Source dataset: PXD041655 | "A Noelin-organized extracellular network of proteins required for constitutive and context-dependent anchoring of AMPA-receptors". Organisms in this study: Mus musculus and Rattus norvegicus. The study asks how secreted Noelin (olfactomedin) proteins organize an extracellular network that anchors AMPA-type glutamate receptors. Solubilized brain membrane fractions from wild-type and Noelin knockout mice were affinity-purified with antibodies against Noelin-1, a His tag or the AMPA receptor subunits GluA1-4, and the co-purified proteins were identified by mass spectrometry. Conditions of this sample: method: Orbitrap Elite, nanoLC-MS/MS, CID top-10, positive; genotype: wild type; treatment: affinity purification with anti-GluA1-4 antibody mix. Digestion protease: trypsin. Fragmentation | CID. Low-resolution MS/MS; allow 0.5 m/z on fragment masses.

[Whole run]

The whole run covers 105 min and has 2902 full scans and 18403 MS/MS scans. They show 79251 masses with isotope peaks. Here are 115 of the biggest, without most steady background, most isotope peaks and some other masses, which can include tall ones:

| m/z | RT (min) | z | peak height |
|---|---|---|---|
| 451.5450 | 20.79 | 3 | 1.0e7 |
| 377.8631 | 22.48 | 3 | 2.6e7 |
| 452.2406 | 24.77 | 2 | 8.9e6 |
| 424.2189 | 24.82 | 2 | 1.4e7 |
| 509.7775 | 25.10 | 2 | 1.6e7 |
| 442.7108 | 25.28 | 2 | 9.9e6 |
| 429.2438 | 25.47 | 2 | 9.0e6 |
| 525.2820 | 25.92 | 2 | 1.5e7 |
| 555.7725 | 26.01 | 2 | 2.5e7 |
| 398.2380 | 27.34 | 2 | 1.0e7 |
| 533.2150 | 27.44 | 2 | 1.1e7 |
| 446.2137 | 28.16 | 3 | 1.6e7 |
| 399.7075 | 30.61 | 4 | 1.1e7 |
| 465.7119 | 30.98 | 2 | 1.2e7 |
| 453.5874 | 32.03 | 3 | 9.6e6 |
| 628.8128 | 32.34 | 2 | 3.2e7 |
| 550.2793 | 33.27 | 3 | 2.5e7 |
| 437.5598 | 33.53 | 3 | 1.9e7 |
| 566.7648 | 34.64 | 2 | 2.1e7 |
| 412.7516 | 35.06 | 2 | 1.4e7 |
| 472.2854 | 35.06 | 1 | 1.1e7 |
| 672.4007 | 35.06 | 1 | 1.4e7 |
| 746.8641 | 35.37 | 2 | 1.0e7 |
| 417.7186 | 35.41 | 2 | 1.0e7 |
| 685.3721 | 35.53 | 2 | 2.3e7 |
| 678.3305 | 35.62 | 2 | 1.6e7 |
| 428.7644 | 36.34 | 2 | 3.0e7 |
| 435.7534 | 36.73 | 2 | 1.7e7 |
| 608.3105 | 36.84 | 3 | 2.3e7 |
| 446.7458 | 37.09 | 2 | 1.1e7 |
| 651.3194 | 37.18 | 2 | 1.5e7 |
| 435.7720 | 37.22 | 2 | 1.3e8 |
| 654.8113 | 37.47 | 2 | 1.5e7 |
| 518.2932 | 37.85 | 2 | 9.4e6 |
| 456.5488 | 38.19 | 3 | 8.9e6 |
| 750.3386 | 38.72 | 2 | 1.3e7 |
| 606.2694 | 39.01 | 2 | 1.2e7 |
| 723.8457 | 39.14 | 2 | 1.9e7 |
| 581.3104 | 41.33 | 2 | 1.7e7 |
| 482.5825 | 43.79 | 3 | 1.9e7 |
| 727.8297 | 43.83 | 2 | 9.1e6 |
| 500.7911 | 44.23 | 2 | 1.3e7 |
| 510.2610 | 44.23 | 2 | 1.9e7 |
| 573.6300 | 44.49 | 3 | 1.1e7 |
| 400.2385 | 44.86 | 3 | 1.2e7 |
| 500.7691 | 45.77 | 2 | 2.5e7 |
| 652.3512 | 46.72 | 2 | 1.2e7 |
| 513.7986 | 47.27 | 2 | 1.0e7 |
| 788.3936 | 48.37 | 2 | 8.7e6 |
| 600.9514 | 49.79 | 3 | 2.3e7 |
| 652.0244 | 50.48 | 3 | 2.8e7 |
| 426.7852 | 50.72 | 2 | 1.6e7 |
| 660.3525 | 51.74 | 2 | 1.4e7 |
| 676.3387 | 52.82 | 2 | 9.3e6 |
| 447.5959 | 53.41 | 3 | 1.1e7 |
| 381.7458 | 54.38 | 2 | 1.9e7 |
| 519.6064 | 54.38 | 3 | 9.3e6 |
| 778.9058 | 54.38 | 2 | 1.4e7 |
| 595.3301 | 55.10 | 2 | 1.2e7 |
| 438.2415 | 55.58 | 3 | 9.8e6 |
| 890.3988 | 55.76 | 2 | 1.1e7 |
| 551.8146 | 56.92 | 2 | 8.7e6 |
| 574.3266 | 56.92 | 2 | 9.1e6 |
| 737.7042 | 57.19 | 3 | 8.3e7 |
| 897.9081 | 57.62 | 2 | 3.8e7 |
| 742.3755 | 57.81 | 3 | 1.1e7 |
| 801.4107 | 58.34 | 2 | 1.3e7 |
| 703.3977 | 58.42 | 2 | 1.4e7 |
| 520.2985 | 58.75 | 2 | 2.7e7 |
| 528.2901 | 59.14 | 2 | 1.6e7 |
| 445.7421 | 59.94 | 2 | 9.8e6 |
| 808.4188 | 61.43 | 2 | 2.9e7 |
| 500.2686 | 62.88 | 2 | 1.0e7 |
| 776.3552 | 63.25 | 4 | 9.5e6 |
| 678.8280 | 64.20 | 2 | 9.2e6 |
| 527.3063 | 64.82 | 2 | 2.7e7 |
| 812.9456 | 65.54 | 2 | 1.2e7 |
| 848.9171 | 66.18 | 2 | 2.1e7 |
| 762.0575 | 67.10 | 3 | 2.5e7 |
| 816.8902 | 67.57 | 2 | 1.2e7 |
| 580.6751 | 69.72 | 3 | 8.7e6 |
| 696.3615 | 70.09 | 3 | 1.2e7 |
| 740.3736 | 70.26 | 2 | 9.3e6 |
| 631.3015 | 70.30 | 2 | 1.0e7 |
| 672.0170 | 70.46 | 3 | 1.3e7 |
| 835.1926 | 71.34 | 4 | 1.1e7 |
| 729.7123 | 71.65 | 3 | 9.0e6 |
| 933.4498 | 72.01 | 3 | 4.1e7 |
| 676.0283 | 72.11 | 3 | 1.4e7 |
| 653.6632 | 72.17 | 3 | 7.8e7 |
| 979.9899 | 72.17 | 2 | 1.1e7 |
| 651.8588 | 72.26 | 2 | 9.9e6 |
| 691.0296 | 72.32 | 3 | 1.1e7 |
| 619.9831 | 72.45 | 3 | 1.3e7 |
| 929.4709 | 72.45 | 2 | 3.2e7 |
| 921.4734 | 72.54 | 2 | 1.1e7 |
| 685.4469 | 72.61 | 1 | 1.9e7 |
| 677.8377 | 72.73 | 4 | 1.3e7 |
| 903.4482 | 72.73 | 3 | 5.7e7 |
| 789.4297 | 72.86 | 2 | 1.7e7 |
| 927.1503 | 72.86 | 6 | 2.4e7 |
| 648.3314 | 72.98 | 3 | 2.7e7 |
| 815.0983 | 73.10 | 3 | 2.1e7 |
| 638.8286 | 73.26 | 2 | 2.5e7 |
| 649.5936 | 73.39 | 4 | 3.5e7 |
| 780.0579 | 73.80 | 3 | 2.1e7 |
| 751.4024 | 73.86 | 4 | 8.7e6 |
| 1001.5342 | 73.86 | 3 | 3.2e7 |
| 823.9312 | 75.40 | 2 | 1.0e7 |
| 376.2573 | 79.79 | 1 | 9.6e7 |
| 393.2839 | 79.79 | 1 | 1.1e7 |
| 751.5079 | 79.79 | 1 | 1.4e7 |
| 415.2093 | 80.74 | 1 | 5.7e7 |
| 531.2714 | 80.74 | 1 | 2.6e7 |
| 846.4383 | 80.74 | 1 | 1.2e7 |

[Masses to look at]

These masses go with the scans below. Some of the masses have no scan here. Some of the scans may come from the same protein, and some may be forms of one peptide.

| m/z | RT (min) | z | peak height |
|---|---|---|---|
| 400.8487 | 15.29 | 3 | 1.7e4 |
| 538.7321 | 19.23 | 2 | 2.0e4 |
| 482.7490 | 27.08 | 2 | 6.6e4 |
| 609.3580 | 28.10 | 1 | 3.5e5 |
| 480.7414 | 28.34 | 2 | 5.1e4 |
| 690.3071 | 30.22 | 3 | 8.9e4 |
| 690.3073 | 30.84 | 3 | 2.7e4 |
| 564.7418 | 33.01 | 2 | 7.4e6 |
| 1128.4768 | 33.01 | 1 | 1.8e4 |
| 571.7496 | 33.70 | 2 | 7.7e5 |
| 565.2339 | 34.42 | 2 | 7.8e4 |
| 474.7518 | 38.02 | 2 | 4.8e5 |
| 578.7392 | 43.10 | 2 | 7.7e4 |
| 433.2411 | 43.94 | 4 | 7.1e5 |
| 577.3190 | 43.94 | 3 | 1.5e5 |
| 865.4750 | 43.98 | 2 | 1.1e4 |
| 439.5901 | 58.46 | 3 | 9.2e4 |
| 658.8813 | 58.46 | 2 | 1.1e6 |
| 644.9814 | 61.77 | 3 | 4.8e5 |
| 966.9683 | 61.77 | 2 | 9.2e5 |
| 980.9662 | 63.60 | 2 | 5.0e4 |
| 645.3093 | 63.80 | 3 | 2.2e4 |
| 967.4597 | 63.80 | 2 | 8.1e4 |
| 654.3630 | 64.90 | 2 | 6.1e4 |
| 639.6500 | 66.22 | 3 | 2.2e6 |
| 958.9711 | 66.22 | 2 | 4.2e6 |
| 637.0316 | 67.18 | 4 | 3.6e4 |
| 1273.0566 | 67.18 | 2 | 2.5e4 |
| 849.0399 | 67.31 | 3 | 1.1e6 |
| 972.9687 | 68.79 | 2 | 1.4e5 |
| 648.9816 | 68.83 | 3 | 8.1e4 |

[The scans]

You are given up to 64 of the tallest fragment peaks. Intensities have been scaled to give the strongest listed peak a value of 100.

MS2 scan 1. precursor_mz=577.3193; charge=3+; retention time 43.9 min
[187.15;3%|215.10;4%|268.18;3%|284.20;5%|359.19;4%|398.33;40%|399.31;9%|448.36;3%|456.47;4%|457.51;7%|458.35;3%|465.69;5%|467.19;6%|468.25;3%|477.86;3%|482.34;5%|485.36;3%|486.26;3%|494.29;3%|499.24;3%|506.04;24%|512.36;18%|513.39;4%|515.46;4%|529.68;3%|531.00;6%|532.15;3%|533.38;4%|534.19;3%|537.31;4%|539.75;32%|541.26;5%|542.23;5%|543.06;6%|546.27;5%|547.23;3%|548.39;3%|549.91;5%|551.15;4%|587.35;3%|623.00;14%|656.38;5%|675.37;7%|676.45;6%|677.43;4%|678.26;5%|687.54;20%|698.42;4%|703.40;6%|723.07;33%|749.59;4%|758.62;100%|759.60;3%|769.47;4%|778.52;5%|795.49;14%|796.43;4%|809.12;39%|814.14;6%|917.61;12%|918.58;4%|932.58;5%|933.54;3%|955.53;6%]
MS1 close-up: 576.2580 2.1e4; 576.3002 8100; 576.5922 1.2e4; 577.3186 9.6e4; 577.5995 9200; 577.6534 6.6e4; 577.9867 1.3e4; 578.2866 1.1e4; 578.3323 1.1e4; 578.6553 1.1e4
Best match: ITAAEALKHPWISHR
Match probability: 0.99
Close rivals: none
Peaks accounted for:
a2 187.15
b2 215.10
b3-H2O 268.18
y6++ 398.33
b5 486.26
y4-H2O 494.29
y13+++ 506.04
y4 512.36
y4 isotope 513.39
y8++ 531.00
y14+++ 539.75
y9++ 587.35
y10++ 623.00
y11++ 687.54
y5 698.42
y12++ 723.07
y13++ 758.62
y6 795.49
y6 isotope 796.43
y14++ 809.12
b9-H2O 917.61
b9-H2O isotope 918.58
y7 932.58
y7 isotope 933.54

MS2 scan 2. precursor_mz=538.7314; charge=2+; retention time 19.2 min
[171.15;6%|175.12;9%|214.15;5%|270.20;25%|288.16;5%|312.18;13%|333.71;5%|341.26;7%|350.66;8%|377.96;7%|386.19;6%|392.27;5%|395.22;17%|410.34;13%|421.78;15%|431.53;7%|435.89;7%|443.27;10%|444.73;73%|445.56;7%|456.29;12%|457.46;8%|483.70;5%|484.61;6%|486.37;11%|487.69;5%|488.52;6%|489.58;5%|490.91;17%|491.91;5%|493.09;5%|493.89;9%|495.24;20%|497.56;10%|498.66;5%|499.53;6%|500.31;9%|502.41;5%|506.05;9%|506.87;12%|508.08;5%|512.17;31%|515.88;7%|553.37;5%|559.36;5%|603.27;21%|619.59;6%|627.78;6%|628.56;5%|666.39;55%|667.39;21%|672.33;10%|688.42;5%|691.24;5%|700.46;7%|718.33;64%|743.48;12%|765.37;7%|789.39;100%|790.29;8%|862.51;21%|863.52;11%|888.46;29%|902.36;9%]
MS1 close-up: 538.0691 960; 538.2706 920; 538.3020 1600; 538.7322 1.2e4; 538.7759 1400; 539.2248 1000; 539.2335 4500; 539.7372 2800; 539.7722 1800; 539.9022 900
Best match: STVAS(fo)C(cam)MHR
Match probability: 0.90
Close rivals: none
Peaks accounted for:
b2-H2O 171.15
y1 175.12
b3-H2O 270.20
b3 288.16
y2 312.18
b4-H2O 341.26
y6++ 395.22
y3 443.27
y7++ 444.73
b5-H2O 456.29
y8-H2O++ 486.37
y8++ 495.24
y4 603.27
y5 718.33
b7 765.37
y6 789.39
y6 isotope 790.29
y7 888.46
b8 902.36

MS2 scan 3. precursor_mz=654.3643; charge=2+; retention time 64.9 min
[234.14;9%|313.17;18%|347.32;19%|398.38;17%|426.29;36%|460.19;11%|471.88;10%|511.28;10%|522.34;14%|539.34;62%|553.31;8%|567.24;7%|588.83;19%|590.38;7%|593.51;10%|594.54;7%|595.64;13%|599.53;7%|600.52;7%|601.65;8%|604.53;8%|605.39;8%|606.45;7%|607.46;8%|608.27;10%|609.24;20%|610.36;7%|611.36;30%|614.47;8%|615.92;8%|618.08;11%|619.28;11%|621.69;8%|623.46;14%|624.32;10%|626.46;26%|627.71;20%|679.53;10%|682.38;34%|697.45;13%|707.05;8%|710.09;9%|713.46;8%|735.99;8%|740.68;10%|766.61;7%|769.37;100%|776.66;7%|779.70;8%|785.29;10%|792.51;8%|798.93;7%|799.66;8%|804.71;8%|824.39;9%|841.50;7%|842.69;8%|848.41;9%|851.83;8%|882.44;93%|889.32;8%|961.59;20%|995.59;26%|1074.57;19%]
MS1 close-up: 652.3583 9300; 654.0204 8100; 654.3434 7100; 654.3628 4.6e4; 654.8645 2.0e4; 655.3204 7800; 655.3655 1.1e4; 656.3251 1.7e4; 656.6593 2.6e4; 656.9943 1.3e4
Best match: LAQILSAC(triox)ILSK
Match probability: 0.90
Close rivals: none
Peaks accounted for:
y2 234.14
b3 313.17
y3 347.32
a4 398.38
b4 426.29
y4 460.19
a5 511.28
b5-NH3 522.34
b5 539.34
y10-H2O++ 553.31
y5 611.36
b6 626.46
b7-H2O 679.53
y6 682.38
b7 697.45
y7 769.37
b8 848.41
y8 882.44
b9 961.59
y9 995.59
b10 1074.57

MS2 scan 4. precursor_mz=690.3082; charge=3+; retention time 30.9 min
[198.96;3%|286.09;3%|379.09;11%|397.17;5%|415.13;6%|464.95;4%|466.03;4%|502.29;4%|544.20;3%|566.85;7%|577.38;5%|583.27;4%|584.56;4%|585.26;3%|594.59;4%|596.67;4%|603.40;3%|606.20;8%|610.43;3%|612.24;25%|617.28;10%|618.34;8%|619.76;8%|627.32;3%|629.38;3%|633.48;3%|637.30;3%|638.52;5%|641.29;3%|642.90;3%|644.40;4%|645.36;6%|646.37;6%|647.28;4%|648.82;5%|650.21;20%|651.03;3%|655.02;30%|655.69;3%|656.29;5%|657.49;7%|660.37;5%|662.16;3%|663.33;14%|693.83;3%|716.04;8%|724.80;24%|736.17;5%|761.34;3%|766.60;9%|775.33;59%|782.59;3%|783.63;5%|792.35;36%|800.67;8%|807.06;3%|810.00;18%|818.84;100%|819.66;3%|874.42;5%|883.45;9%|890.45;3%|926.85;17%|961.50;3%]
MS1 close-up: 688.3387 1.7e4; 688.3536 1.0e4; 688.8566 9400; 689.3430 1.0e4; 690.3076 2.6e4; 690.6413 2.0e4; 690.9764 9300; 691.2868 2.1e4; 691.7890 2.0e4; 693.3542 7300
Best match: ESSESTNTTIEDEDT(fo)KVR
Match probability: 0.70
Close rivals: ESSESTNTT(fo)IEDEDTKVR (prob. 0.05)
Fragments explained for the first candidate:
b3-H2O 286.09
b4-H2O 415.13
y9++ 566.85
y10++ 617.28
y5 646.37
y12++ 724.80
y13-H2O++ 766.60
y6 or y13++ 775.33
y14-H2O++ 810.00
y14++ 818.84
y15++ 883.45
y7 890.45
y16++ 926.85

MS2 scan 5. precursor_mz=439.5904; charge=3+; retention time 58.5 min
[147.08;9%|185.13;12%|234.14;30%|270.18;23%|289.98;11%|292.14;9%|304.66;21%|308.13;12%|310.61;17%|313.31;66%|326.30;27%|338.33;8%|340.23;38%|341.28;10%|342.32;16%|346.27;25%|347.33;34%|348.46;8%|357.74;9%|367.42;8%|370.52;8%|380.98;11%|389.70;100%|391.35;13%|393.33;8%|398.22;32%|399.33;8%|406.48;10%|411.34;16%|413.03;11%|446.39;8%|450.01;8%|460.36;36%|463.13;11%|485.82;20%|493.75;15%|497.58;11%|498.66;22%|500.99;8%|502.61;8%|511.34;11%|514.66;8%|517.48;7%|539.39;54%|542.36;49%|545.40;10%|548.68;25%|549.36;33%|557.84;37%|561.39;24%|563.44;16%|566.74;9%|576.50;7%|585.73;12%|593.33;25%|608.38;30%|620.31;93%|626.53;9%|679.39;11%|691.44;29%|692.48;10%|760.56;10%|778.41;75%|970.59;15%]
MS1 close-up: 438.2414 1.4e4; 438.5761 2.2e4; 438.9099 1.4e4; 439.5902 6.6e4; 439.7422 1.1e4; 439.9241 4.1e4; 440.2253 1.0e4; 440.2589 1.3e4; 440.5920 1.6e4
Against scan 3, this peptide measures about 9.04 Da heavier. Recurring here: scan 3's b3, b5, b6, y2, y3 and y4. Moved by the same mass: scan 3's b9 to 970.59, y5 to 620.31, y6 to 691.44, y7 to 778.41.
Best match: LAQILSAC(cam)ILSK
Match probability: 0.99
Close rivals: none
Peaks accounted for:
y1 147.08
b2 185.13
y2 234.14
b3 313.31
b7-H2O++ 340.23
y6++ 346.27
y3 347.33
y7++ 389.70
y8++ 446.39
y4 460.36
b9++ 485.82
b5 539.39
b10++ 542.36
b6-H2O 608.38
y5 620.31
b6 626.53
y6 691.44
y6 isotope 692.48
y7 778.41
b9 970.59

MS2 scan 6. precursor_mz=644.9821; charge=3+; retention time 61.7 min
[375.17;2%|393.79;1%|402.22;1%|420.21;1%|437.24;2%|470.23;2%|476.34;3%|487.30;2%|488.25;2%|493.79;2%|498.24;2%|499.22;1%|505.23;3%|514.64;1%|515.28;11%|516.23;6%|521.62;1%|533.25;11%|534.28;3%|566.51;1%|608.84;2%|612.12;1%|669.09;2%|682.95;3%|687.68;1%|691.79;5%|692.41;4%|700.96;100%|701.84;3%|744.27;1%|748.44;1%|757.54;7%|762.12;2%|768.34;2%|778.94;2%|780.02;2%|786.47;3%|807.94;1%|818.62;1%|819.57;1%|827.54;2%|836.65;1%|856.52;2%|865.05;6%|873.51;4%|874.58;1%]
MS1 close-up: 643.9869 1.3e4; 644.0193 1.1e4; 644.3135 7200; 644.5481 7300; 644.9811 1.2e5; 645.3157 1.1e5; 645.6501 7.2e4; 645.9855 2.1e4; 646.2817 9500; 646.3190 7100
Best match: GFNTLPSTEISM(ox)YTLSR
Match probability: 0.99
Close rivals: none
Peaks accounted for:
y3 375.17
y4 476.34
b5-H2O 515.28
b5 533.25
b5 isotope 534.28
y12++ 700.96
y13++ 757.54
y6 786.47
b15-H2O++ 827.54
y15++ 865.05
y7 873.51
y7 isotope 874.58

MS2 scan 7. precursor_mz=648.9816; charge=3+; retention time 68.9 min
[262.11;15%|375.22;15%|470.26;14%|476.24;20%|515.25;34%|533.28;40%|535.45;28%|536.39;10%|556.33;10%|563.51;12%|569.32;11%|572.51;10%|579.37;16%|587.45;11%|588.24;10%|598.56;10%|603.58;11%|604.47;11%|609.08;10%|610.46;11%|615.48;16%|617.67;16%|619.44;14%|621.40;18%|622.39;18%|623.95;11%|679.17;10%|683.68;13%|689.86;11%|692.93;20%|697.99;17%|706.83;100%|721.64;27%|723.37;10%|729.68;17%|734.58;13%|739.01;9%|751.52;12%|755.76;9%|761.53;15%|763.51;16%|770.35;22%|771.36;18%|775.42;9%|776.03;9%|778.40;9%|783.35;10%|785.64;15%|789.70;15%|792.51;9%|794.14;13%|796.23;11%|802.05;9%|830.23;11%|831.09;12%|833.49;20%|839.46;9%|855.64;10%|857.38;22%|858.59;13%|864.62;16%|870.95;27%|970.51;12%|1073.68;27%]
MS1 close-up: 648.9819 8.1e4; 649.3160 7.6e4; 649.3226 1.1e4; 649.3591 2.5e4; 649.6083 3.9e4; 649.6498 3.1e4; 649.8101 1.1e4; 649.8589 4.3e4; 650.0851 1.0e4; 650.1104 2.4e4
Compared with scan 6, this peptide measures about 12.00 Da heavier. Shared peaks include scan 6's b5, y3 and y4. Shifted by that mass, divided by the ion's charge: that scan's y12++ to 706.83, y13++ to 763.51, y15++ to 870.95.
Best match: GFNTLPS(fo)TEISMYTLSR
Match probability: 0.60
Close rivals: GFNTLPST(fo)EISMYTLSR (prob. 0.30)
Fragments explained for the first candidate:
y2 262.11
y3 375.22
y4 476.24
b5-H2O 515.25
b5 533.28
y12++ 706.83
y13++ 763.51
y6 770.35
y7 857.38
y15++ 870.95
y8 970.51

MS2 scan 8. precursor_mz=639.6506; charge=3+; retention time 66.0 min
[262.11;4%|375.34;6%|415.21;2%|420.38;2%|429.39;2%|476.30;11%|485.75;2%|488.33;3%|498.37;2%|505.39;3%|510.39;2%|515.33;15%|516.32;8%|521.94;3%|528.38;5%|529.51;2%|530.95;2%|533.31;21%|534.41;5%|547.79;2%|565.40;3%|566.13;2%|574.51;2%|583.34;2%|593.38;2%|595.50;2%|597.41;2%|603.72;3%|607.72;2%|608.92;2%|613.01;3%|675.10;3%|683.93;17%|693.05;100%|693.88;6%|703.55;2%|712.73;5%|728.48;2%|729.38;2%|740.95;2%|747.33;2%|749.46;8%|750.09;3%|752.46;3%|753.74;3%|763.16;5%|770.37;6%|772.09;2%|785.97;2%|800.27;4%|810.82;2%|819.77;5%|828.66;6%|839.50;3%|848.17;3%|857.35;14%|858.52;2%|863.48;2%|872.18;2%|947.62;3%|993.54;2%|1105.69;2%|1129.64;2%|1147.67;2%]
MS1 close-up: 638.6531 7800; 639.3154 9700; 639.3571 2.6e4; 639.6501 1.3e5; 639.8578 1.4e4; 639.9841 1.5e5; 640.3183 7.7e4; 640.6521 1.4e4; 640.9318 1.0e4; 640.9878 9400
Relative to scan 6, the neutral mass is about 15.99 Da lighter. Shared peaks include that scan's b5, y3 and y4. Moved by the same mass, divided by the ion's charge: that scan's y6 to 770.37, y7 to 857.35, y12++ to 693.05, y13++ to 749.46.
Best match: GFNTLPSTEISMYTLSR
Match probability: 0.99
Close rivals: none
Peaks accounted for:
y2 262.11
y3 375.34
y4 476.30
y8++ 485.75
b5-H2O 515.33
b10++ 530.95
b5 533.31
b5 isotope 534.41
y12-H2O++ 683.93
y12++ 693.05
y13++ 749.46
y6-H2O 752.46
y6 770.37
y7-H2O 839.50
y7 857.35
y7 isotope 858.52

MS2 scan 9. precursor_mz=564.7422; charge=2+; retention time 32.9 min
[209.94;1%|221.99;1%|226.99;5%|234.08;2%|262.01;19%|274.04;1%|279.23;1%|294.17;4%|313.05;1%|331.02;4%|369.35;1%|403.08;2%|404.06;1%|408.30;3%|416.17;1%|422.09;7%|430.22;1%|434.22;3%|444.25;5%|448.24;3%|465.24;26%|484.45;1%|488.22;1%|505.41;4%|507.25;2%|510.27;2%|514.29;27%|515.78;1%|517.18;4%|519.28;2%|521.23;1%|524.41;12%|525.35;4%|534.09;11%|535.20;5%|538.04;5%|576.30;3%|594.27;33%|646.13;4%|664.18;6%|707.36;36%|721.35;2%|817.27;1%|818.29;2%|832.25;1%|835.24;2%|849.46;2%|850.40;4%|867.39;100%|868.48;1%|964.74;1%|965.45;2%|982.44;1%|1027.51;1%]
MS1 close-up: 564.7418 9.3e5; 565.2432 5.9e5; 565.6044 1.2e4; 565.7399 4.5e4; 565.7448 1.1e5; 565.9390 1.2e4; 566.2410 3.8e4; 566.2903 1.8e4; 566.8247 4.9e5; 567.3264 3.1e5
Best match: TC(cam)C(cam)LEGNFK
Match probability: 0.99
Close rivals: none
Peaks accounted for:
b2 262.01
y2 294.17
y3 408.30
b3 422.09
y7++ 434.22
y4-NH3 448.24
y4 465.24
a4 507.25
y8++ 514.29
b4-H2O 517.18
b4 535.20
y5-H2O 576.30
y5 594.27
b5-H2O 646.13
b5 664.18
y6 707.36
b7-NH3 818.29
y7-NH3 850.40
y7 867.39
y7 isotope 868.48
b8-NH3 965.45

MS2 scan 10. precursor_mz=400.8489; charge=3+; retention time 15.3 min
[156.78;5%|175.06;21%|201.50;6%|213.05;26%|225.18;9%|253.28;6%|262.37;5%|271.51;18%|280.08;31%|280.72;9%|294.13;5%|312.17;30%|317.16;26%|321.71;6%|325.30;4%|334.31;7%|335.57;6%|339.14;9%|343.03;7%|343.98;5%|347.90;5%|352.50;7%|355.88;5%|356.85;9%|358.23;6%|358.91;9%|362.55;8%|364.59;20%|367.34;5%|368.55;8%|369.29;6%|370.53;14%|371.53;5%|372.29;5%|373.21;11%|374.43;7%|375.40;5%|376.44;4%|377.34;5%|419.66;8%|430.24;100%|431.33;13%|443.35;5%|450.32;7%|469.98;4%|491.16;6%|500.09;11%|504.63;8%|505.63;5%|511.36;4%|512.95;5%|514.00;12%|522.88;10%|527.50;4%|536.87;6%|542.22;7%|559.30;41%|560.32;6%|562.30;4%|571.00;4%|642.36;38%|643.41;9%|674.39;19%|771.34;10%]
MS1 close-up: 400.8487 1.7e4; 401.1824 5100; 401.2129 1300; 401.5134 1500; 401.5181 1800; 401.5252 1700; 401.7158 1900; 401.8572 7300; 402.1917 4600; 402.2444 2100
Best match: RC(cam)LPDC(cam)SHR
Match probability: 0.99
Close rivals: none
Peaks accounted for:
y1 175.06
y4++ 280.08
y2 312.17
b2 317.16
b5++ 321.71
b3 430.24
b3 isotope 431.33
b8++ or y8-H2O++ 514.00
y8++ 522.88
y4 559.30
y4 isotope 560.32
b5 642.36
b5 isotope 643.41
y5 674.39
y6 771.34

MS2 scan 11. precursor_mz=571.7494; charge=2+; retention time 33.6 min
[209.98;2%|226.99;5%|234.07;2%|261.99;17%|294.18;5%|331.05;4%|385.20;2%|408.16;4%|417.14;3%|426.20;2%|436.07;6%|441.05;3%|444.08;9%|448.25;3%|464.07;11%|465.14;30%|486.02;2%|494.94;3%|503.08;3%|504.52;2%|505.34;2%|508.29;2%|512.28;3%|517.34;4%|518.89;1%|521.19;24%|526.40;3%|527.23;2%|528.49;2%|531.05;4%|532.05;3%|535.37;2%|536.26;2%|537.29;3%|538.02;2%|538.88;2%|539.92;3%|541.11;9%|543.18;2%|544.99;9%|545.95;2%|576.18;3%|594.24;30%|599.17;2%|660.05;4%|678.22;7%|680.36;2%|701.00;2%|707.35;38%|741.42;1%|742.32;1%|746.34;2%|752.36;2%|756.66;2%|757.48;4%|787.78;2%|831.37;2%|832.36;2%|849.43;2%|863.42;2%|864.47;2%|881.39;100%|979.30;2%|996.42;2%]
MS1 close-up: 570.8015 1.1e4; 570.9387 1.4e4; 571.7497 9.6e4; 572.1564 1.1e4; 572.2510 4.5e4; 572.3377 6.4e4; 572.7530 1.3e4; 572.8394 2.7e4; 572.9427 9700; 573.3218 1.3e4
Against scan 9, the neutral mass is about 14.01 Da heavier. The peaks in common include scan 9's b2, y2, y4, y5 and y6. Moved by the same mass: that scan's b3 to 436.07, b5 to 678.22, y7 to 881.39.
Best match: TC(cam)C(pam)LEGNFK
Match probability: 0.90
Close rivals: none
Peaks accounted for:
b2 261.99
y2 294.18
b3 436.07
y4-NH3 448.25
y4 465.14
y8++ or a4 521.19
y5-H2O 576.18
y5 594.24
b5 678.22
y6 707.35
y7 881.39

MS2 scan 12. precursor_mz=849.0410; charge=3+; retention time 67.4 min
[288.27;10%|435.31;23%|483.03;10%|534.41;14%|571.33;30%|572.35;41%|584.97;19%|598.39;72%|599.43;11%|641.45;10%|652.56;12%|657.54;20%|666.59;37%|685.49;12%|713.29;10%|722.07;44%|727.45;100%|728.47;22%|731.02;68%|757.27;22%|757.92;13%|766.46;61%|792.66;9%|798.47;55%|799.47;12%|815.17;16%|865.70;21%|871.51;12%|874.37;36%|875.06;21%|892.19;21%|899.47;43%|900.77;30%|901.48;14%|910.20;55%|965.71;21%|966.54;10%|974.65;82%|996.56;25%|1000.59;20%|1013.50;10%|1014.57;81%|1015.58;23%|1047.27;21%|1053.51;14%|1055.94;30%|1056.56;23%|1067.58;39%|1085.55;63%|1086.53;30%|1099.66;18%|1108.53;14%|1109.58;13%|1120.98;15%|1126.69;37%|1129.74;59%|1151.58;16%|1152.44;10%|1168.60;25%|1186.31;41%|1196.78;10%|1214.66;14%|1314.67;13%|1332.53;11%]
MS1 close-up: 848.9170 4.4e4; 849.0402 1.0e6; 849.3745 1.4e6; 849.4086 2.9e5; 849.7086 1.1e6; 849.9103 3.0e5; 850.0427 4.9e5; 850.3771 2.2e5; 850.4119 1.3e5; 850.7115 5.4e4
Best match: QIDHFPEDADYEADTAEYFLR
Match probability: 0.99
Close rivals: none
Peaks accounted for:
y2 288.27
y3 435.31
b10++ 584.97
y4 598.39
y4 isotope 599.43
b5 641.45
b11-H2O++ 657.54
b11++ 666.59
b12-H2O++ 722.07
y5 727.45
y5 isotope 728.47
b12++ 731.02
b13++ 766.46
y6 798.47
y6 isotope 799.47
b15++ 874.37
y7 899.47
b16++ 910.20
b17++ 974.65
y8-H2O 996.56
y8 1014.57
y8 isotope 1015.58
b9 1053.51
b18++ 1055.94
y9-H2O 1067.58
y9 1085.55
y9 isotope 1086.53
b19++ 1129.74
b10 1168.60
b20++ 1186.31
y10 1214.66

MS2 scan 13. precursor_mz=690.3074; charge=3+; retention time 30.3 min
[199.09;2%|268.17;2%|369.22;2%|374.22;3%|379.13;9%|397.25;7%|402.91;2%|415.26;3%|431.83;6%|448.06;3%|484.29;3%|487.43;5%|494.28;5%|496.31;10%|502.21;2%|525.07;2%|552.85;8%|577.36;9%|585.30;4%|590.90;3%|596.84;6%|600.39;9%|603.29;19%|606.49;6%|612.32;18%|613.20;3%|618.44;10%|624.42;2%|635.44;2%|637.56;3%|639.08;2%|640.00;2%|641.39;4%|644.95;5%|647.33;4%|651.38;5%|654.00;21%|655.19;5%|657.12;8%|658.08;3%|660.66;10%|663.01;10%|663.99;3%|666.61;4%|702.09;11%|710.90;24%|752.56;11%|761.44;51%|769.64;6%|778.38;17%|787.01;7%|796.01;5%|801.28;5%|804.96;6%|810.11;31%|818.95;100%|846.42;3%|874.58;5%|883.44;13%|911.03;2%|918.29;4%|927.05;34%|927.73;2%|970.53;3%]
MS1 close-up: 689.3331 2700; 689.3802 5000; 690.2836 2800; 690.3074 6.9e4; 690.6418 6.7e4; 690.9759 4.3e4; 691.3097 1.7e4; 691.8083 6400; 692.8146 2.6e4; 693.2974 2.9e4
Best match: ESSES(fo)TNTTIEDEDTKVR
Match probability: 0.75
Close rivals: ESSEST(fo)NTTIEDEDTKVR (prob. 0.15)
Fragments explained for the first candidate:
b2-H2O 199.09
y8++ 496.31
y9++ 552.85
y5-H2O 600.39
y10++ 603.29
y5 618.44
y11++ 654.00
y12-H2O++ 702.09
y12++ 710.90
y13-H2O++ 752.56
y13++ 761.44
y14-H2O++ 810.11
y14++ 818.95
y15++ 883.44
y16++ 927.05
y17++ 970.53

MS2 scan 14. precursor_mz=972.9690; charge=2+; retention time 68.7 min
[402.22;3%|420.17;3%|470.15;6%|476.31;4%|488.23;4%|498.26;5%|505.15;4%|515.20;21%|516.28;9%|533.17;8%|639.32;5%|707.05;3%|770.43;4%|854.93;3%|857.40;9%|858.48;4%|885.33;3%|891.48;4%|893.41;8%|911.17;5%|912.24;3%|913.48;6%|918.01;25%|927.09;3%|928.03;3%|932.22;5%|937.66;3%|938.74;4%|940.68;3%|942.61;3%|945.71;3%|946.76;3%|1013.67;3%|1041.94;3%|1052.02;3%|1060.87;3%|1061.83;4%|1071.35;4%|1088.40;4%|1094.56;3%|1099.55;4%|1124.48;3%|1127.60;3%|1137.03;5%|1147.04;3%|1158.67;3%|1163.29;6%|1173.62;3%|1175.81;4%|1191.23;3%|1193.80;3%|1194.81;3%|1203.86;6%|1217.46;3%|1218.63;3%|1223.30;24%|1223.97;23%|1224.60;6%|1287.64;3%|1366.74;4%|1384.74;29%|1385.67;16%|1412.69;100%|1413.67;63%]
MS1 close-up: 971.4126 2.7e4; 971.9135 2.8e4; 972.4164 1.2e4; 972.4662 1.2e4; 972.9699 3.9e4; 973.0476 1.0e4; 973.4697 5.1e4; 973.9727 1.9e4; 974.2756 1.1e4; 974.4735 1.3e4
Best match: GFNTLPS(fo)TEISMYTLSR
Match probability: 0.25
Close rivals: GFNTLPST(fo)EISMYTLSR (prob. 0.10)
Fragments explained for the first candidate:
b4-H2O 402.22
b4 420.17
y4 476.31
b5-H2O 515.20
b5 533.17
y5 639.32
y6 770.43
y7 857.40
y7 isotope 858.48
b10 1088.40
y9 1099.55
b11-NH3 1158.67
y12 1412.69
y12 isotope 1413.67

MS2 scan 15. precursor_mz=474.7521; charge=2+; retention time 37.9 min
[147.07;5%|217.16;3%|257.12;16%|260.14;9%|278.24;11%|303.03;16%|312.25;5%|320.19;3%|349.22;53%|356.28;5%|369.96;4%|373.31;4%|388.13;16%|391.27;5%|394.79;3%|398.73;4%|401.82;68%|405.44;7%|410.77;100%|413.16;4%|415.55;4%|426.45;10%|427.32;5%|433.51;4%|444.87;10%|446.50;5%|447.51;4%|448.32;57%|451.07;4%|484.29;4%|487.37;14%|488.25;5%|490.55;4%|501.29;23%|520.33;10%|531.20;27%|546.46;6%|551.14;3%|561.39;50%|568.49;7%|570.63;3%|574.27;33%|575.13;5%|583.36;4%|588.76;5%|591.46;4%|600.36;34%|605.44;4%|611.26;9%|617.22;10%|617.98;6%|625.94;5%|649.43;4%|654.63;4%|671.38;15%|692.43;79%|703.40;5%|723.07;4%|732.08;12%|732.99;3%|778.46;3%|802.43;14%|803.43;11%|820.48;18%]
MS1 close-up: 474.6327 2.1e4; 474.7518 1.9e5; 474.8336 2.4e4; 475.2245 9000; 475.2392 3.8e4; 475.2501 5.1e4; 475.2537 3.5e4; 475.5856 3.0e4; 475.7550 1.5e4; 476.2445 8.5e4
Best match: GAQMIVAMK
Match probability: 0.99
Close rivals: none
Peaks accounted for:
y1 147.07
b3 257.12
y2-H2O 260.14
y2 278.24
y3 349.22
b4 388.13
y7++ 410.77
y4 448.32
b5-NH3 484.29
b5 501.29
y5 561.39
b6-NH3 583.36
b6 600.36
b7 671.38
y6 692.43
b8 802.43
y7 820.48

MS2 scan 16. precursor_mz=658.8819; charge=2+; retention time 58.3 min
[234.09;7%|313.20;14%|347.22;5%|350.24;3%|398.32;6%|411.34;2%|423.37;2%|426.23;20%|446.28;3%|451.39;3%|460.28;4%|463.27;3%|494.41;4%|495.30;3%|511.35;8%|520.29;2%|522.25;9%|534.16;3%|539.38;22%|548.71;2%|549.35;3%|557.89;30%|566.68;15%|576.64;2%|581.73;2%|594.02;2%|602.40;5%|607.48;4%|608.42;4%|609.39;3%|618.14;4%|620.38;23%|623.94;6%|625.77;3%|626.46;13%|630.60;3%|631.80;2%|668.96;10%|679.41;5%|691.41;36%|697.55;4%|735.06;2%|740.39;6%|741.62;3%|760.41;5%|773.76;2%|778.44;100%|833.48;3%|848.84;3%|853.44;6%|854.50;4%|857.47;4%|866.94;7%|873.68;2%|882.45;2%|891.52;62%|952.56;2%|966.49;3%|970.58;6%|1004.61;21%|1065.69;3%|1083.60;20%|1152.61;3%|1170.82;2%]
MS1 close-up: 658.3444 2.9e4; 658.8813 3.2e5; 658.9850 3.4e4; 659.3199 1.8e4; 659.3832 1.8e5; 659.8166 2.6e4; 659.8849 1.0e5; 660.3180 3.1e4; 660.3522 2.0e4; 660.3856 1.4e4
Same neutral mass as scan 5, in a different charge state and at about the same time. Shared peaks include scan 5's b9, y2, y3, y4, y5, y6, y7 and y8++.
Best match: LAQILSAC(cam)ILSK
Match probability: 0.99
Close rivals: none
Peaks accounted for:
y2 234.09
b3 313.20
y3 347.22
a4 398.32
b4 426.23
y8++ 446.28
y4 460.28
a5 511.35
b5-NH3 522.25
b5 539.38
y10-H2O++ 557.89
y10++ 566.68
y5 620.38
b6 626.46
b7-H2O 679.41
y6 691.41
b7 697.55
y7-H2O 760.41
y7 778.44
b8 857.47
y8 891.52
b9-H2O 952.56
b9 970.58
y9 1004.61
b10-H2O 1065.69
b10 1083.60
b11-H2O 1152.61
b11 1170.82

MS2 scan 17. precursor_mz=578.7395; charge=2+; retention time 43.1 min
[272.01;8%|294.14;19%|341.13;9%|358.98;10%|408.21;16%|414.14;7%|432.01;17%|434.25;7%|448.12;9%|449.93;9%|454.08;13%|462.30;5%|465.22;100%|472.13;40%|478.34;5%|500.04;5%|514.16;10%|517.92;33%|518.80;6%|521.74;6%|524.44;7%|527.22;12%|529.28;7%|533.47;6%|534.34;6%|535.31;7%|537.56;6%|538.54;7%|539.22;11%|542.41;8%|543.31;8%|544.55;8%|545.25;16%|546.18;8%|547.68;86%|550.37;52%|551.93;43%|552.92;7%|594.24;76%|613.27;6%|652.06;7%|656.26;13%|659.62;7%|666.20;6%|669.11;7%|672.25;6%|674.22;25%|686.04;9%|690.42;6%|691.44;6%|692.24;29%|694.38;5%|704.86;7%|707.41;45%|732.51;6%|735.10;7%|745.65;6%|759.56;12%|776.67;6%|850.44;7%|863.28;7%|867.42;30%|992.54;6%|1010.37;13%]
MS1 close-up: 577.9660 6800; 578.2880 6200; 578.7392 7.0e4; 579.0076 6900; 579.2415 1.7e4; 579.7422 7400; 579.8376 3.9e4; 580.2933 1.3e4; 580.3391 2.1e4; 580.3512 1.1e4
Relative to scan 9, this peptide measures about 27.99 Da heavier. Recurring here: that scan's y2, y3, y4, y5, y6, y7, y7++ and y8++. Moved by the same mass: scan 9's b5 to 692.24.
Best match: (fo)-TC(cam)C(cam)LEGNFK
Match probability: 0.60
Close rivals: T(fo)C(cam)C(cam)LEGNFK (prob. 0.30)
Fragments explained for the first candidate:
b2-H2O 272.01
y2 294.14
y3 408.21
b3-H2O 432.01
y7++ 434.25
y4-NH3 448.12
y4 465.22
y8++ 514.16
b4-H2O 545.25
b4-H2O isotope 546.18
y5 594.24
b5-H2O 674.22
y6-NH3 690.42
b5 692.24
y6 707.41
y7-NH3 850.44
b7 863.28
y7 867.42
b8 1010.37

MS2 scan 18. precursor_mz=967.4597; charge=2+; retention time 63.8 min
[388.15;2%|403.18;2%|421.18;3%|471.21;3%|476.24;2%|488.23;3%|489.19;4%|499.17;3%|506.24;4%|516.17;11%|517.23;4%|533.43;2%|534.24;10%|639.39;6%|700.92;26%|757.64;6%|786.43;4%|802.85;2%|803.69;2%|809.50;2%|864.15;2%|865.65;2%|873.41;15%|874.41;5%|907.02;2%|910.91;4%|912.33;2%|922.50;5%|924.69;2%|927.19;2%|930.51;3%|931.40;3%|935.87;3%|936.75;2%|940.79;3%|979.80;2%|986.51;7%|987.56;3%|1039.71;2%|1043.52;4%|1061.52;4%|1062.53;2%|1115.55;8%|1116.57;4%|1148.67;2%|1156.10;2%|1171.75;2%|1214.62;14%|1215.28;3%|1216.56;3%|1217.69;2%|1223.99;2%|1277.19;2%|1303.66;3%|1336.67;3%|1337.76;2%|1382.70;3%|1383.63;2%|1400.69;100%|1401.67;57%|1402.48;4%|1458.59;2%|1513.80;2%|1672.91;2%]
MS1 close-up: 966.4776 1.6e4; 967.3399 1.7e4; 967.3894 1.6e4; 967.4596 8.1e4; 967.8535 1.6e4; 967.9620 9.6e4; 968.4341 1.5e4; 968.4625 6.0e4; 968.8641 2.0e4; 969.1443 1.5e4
Compared with scan 6, the neutral mass is about 0.98 Da heavier. The peaks in common include that scan's y4, y6, y7, y12++ and y13++.
Best match: GFN(deam)TLPSTEISM(ox)YTLSR
Match probability: 0.95
Close rivals: none
Peaks accounted for:
b4-H2O 403.18
b4 421.18
y4 476.24
a5 506.24
b5-H2O 516.17
b5 534.24
y5 639.39
y12++ 700.92
y13++ 757.64
y6 786.43
y15++ 865.65
y7 873.41
y7 isotope 874.41
y8 986.51
y8 isotope 987.56
b10-H2O 1043.52
b10 1061.52
b10 isotope 1062.53
y9 1115.55
y9 isotope 1116.57
y10 1216.56
y10 isotope 1217.69
y11 1303.66
y12-H2O 1382.70
y12 1400.69
y12 isotope 1401.67
b15 1672.91

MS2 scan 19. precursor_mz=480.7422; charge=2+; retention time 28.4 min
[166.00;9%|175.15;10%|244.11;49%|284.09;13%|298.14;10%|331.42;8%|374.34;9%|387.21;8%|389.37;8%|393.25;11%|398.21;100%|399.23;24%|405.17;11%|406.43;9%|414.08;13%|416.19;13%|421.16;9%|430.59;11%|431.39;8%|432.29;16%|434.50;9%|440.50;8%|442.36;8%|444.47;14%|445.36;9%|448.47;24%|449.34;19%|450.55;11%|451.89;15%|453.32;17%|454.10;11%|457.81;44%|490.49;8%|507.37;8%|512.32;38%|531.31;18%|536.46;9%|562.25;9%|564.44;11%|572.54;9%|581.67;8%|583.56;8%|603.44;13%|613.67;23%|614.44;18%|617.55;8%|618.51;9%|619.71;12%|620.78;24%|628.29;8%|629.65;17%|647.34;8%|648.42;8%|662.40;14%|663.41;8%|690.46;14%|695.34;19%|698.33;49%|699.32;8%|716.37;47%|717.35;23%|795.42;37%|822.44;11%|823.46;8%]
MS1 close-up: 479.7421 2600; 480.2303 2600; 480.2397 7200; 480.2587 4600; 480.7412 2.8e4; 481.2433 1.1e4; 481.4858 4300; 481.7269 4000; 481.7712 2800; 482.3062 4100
Compared with scan 1, the neutral mass is about 769.47 Da lighter. Shared peaks include scan 1's y4, y5, y6 and y6++.
Best match: (fo)-HPWISHR
Match probability: 0.90
Close rivals: none
Peaks accounted for:
b1 166.00
y1 175.15
y6++ 398.21
y3 399.23
a3 421.16
y4 512.32
b4 562.25
y5 698.33
y5 isotope 699.32
y6 795.42

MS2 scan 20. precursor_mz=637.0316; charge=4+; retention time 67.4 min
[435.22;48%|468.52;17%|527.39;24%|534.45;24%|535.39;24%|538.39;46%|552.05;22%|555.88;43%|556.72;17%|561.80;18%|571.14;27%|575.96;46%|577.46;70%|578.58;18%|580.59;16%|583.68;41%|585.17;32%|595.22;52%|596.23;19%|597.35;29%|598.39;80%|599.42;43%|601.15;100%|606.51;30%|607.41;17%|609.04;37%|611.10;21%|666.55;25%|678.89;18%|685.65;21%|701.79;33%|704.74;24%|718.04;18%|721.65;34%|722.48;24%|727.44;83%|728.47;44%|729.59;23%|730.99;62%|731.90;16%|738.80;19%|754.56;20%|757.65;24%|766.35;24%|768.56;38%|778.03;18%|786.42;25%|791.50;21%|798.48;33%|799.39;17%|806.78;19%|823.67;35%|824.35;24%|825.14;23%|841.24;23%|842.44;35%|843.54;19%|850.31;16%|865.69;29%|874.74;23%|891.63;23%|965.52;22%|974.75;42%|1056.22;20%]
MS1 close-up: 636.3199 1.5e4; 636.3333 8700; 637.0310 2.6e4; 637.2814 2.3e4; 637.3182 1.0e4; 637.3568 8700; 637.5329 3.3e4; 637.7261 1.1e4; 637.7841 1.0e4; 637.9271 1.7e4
The same neutral mass as scan 12, in a different charge state and at about the same time. The peaks in common include scan 12's b13++, b15++, b17++, b18++, y3, y4, y5 and y6.
Best match: QIDHFPEDADYEADTAEYFLR
Match probability: 0.99
Close rivals: none
Peaks accounted for:
y3 435.22
b9++ 527.39
b10++ 585.17
y4 598.39
b11++ 666.55
y5 727.44
y5 isotope 728.47
b12++ 730.99
b13++ 766.35
y6 798.48
y6 isotope 799.39
b15++ 874.74
b8-NH3 or b17-H2O++ 965.52
b17++ 974.75
b18++ 1056.22

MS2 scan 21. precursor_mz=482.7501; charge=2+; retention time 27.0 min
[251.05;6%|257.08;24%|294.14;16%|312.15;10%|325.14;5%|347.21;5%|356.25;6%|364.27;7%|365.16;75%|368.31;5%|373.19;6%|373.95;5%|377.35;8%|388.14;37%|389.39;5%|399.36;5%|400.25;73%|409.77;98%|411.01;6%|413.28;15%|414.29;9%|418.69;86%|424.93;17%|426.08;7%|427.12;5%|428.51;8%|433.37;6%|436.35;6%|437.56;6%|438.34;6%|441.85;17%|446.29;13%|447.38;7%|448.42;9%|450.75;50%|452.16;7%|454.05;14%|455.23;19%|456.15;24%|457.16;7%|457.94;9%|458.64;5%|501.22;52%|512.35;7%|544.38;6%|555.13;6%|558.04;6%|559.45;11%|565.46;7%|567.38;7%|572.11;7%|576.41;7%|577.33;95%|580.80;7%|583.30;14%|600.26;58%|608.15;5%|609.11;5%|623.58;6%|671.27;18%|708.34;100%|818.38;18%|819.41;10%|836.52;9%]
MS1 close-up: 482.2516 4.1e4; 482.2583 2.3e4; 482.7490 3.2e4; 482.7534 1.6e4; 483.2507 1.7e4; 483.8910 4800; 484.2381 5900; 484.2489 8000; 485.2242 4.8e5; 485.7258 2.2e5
Compared with scan 15, the neutral mass is about 16.00 Da heavier. Shared peaks include that scan's b3, b4, b5, b6 and b7. Moved by the same mass: scan 15's b8 to 818.38, y2 to 294.14, y3 to 365.16, y5 to 577.33, y6 to 708.34.
Best match: GAQMIVAM(ox)K
Match probability: 0.99
Close rivals: none
Peaks accounted for:
b3 257.08
y2 294.14
y3-H2O 347.21
y3 365.16
b4 388.14
y7++ 418.69
b5 501.22
y5 577.33
b6-NH3 583.30
b6 600.26
b7 671.27
y6 708.34
b8 818.38
y7 836.52

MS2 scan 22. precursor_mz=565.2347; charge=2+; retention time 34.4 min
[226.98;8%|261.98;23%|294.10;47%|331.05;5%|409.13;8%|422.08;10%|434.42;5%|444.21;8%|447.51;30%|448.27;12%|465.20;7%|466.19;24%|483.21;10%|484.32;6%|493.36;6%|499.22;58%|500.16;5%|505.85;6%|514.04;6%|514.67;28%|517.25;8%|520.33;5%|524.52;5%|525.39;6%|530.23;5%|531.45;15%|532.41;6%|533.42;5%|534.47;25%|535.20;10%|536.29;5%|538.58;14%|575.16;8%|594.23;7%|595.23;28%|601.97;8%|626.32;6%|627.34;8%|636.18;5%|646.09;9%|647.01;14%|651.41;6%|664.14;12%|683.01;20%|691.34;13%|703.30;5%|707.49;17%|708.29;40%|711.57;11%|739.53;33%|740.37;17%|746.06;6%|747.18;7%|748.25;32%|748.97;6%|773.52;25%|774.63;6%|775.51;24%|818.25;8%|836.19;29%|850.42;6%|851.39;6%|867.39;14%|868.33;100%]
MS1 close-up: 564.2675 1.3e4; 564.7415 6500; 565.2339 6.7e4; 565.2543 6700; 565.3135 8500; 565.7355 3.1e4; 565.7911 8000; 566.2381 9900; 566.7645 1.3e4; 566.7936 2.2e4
Compared with scan 9, this peptide measures about 0.98 Da heavier. Recurring here: scan 9's b2, b3, b4, b5, y2 and y8++.
Best match: TC(cam)C(cam)LEGN(deam)FK
Match probability: 0.99
Close rivals: none
Peaks accounted for:
b2 261.98
y2 294.10
y3 409.13
b3 422.08
y4 466.19
y8++ 514.67
b4 535.20
y5 595.23
a5 636.18
b5-H2O 646.09
b5 664.14
b6-H2O 703.30
y6 708.29
b7-H2O 818.25
b7 836.19
y7-NH3 851.39
y7 868.33

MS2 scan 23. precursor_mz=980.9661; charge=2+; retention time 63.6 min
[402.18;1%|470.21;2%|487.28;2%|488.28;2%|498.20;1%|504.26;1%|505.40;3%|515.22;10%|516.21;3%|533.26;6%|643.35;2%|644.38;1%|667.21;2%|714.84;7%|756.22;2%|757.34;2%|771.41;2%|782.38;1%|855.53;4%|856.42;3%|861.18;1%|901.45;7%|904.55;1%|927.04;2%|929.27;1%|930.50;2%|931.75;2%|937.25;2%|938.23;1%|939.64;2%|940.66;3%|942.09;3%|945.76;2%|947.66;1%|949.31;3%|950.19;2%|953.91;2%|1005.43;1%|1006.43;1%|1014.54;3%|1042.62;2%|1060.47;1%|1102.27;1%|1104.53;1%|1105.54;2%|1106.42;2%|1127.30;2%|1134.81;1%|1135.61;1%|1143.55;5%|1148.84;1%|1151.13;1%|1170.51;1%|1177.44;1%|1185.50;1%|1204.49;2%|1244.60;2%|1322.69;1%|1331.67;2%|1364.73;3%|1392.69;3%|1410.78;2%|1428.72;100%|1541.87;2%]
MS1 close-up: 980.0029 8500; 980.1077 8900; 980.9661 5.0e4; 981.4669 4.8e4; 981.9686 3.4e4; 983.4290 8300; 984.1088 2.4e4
Against scan 6, this peptide measures about 27.99 Da heavier. The peaks in common include that scan's b5. Shifted by that mass, divided by the ion's charge: that scan's y7 to 901.45, y12++ to 714.84.
Best match: GFNTLPSTEISM(ox)YTLS(fo)R
Match probability: 0.55
Close rivals: GFNTLPSTEISM(ox)YT(fo)LSR (prob. 0.25); GFNTLPSTEIS(fo)M(ox)YTLSR (prob. 0.05)
Fragments explained for the first candidate:
y4-NH3 487.28
a5 505.40
b5-H2O 515.22
b5 533.26
y12++ 714.84
y7 901.45
y8 1014.54
y9 1143.55
y11 1331.67
y12-H2O 1410.78
y12 1428.72
y13 1541.87

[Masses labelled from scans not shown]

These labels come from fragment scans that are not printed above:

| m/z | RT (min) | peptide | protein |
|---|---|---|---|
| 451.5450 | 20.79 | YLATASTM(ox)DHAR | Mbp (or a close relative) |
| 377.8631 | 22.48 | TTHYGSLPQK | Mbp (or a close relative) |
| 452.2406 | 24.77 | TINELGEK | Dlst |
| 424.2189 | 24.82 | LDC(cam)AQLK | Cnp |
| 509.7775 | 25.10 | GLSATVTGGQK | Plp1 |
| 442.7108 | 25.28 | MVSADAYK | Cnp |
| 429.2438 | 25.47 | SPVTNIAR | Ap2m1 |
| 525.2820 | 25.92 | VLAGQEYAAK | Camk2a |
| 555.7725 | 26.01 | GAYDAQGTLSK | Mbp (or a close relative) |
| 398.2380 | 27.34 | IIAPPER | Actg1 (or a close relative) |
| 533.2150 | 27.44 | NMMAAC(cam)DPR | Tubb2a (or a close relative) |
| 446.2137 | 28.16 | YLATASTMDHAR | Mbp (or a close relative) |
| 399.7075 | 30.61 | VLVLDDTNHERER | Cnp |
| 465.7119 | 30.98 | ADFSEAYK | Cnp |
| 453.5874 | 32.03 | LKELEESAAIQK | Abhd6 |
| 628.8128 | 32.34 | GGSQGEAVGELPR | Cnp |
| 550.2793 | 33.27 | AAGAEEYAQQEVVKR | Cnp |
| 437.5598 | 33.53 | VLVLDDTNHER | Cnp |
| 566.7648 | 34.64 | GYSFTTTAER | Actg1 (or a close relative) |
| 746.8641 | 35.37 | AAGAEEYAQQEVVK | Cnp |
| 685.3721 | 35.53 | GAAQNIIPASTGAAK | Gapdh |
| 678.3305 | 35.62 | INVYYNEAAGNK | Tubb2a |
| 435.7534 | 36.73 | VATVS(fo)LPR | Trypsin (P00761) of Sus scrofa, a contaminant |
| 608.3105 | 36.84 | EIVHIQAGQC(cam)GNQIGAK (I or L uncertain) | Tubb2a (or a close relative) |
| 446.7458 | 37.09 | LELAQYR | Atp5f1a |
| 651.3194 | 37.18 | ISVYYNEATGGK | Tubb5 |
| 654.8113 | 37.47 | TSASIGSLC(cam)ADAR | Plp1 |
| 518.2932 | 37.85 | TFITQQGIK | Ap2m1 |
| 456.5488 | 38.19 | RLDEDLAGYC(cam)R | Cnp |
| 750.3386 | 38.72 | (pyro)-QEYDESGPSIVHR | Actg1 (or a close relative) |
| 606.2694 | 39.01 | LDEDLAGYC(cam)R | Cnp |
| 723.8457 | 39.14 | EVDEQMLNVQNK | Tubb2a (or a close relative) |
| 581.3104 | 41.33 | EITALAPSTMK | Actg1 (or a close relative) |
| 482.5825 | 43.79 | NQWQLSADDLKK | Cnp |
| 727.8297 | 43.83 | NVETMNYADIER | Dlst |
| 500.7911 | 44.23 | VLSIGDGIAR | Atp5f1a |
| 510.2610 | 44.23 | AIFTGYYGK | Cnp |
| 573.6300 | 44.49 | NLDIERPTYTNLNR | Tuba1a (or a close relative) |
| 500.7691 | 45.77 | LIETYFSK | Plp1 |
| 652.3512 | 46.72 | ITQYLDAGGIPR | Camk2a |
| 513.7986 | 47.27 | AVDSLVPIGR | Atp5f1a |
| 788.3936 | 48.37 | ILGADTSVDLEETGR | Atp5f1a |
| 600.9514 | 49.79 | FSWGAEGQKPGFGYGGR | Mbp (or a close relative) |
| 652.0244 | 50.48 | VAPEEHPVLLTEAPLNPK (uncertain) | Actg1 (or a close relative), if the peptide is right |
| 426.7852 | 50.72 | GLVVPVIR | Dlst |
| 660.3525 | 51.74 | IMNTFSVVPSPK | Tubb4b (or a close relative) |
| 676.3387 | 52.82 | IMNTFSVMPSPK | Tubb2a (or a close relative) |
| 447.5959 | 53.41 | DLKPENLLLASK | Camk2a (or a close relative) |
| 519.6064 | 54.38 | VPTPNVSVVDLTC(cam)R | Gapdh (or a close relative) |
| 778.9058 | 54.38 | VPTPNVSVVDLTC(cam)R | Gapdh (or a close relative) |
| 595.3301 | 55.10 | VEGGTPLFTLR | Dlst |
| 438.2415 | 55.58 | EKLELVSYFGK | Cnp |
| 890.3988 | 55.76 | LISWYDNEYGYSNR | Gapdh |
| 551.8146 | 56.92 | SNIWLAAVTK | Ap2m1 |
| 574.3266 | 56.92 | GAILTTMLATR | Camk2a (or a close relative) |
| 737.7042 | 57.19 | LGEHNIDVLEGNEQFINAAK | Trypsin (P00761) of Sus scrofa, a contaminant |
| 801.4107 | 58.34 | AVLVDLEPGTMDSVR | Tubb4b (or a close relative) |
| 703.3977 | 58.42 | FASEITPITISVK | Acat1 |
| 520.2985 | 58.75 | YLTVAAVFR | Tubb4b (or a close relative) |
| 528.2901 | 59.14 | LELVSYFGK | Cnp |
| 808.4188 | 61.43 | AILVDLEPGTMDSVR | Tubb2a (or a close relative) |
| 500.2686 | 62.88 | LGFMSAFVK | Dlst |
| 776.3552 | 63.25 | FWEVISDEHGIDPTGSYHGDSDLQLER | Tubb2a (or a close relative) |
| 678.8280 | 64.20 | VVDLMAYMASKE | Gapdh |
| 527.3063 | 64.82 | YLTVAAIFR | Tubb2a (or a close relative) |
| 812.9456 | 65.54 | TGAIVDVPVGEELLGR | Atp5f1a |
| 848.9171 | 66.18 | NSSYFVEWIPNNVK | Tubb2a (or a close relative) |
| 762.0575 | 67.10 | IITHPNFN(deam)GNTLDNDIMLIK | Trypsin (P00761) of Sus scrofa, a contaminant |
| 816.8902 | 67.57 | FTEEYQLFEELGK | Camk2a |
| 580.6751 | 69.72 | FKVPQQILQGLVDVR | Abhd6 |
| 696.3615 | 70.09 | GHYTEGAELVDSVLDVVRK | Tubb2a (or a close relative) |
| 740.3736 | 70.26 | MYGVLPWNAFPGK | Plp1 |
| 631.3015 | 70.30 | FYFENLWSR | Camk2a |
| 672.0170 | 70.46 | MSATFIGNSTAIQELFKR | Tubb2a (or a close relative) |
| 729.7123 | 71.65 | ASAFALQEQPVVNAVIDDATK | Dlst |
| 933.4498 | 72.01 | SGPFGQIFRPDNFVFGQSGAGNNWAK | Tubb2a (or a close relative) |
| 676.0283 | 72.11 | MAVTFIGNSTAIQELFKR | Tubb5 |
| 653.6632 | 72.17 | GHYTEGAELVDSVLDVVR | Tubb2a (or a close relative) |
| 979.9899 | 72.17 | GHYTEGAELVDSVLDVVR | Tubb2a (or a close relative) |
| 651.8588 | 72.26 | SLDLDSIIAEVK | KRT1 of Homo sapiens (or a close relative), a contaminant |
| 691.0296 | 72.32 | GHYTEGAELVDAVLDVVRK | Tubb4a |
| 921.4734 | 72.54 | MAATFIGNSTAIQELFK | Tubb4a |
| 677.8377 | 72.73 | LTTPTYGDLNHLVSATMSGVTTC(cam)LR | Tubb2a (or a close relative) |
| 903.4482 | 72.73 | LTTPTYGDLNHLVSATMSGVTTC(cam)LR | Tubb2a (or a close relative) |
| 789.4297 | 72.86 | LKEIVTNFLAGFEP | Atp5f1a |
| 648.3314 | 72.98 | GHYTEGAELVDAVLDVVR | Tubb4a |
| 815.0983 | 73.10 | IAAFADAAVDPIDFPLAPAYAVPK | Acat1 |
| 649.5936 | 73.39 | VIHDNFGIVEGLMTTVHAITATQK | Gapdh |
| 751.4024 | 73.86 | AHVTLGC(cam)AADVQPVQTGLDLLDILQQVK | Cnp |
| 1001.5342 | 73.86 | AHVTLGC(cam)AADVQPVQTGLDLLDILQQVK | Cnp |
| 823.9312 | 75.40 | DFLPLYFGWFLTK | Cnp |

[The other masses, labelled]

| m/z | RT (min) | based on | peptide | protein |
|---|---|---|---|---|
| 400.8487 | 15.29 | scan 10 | RC(cam)LPDC(cam)SHR | Porcn |
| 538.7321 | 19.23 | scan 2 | STVAS(fo)C(cam)MHR | Camk2a |
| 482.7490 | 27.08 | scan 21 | GAQMIVAM(ox)K | Porcn |
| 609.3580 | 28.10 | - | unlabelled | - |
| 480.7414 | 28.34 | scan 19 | (fo)-HPWISHR | Camk2a |
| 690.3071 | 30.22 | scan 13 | ESSES(fo)TNTTIEDEDTKVR (site uncertain) | Camk2a |
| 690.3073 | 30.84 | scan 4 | ESSESTNTTIEDEDT(fo)KVR (uncertain) | Camk2a, if the peptide is right |
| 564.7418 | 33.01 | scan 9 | TC(cam)C(cam)LEGNFK | Cacng2 |
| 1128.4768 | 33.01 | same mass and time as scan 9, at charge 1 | TC(cam)C(cam)LEGNFK | Cacng2 |
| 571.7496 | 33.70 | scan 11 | TC(cam)C(pam)LEGNFK | Cacng2 |
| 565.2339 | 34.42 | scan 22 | TC(cam)C(cam)LEGN(deam)FK | Cacng2 |
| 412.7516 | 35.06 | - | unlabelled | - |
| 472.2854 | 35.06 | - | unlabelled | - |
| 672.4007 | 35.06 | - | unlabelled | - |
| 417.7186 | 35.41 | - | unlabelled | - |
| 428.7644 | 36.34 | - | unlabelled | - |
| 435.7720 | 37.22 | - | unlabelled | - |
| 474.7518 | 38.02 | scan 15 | GAQMIVAMK | Porcn |
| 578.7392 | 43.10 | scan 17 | (fo)-TC(cam)C(cam)LEGNFK (site uncertain) | Cacng2 |
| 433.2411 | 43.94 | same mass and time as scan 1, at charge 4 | ITAAEALKHPWISHR | Camk2a |
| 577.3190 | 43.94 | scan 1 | ITAAEALKHPWISHR | Camk2a |
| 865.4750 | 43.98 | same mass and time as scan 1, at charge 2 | ITAAEALKHPWISHR | Camk2a |
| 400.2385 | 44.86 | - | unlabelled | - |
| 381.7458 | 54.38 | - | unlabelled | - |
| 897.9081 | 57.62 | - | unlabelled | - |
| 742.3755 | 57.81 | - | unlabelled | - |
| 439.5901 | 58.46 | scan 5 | LAQILSAC(cam)ILSK | Porcn |
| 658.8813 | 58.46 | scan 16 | LAQILSAC(cam)ILSK | Porcn |
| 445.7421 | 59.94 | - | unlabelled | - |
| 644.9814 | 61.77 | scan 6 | GFNTLPSTEISM(ox)YTLSR | Cacng2 |
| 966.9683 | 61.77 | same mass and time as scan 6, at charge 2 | GFNTLPSTEISM(ox)YTLSR | Cacng2 |
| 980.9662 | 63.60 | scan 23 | GFNTLPSTEISM(ox)YTLS(fo)R (site uncertain) | Cacng2 |
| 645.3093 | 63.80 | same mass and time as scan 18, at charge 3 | GFN(deam)TLPSTEISM(ox)YTLSR | Cacng2 |
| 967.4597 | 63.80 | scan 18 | GFN(deam)TLPSTEISM(ox)YTLSR | Cacng2 |
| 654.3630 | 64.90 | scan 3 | LAQILSAC(triox)ILSK | Porcn |
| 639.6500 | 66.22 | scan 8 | GFNTLPSTEISMYTLSR | Cacng2 |
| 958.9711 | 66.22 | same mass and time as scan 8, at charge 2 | GFNTLPSTEISMYTLSR | Cacng2 |
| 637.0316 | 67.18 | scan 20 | QIDHFPEDADYEADTAEYFLR | Cacng2 |
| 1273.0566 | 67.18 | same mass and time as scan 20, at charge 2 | QIDHFPEDADYEADTAEYFLR | Cacng2 |
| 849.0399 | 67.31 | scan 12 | QIDHFPEDADYEADTAEYFLR | Cacng2 |
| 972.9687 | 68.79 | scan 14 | GFNTLPS(fo)TEISMYTLSR (only a guess) | Cacng2, if the peptide is right |
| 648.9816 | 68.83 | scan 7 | GFNTLPS(fo)TEISMYTLSR (site uncertain) | Cacng2 |
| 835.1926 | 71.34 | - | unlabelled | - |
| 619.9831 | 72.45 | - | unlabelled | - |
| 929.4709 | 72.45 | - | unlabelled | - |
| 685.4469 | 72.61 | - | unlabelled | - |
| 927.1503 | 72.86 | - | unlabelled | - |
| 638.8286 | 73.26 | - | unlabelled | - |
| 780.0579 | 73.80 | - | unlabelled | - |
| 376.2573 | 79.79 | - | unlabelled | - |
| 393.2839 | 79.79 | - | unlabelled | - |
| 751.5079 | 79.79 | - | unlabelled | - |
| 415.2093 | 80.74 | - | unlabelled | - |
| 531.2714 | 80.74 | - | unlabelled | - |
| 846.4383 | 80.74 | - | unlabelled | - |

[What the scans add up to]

- Scans 1, 2, 13 and 19: 4 peptides of Calcium/calmodulin-dependent protein kinase type II subunit alpha (Camk2a, P11798). These scans cover residues 260-283 and 329-346 of its 478 residues. Scan 4 may belong here too.
- Scans 3, 5, 10, 15, 16 and 21: 3 peptides of Protein-serine O-palmitoleoyltransferase porcupine (Porcn, Q9JJJ7). These scans cover residues 125-133 and 368-388 of its 461 residues.
- Scans 6, 7, 8, 9, 11, 12, 17, 18, 20, 22 and 23: 3 peptides of Voltage-dependent calcium channel gamma-2 subunit (Cacng2, O88602). These scans cover residues 66-74, 79-99 and 259-275 of its 323 residues. Scan 14 may belong here too.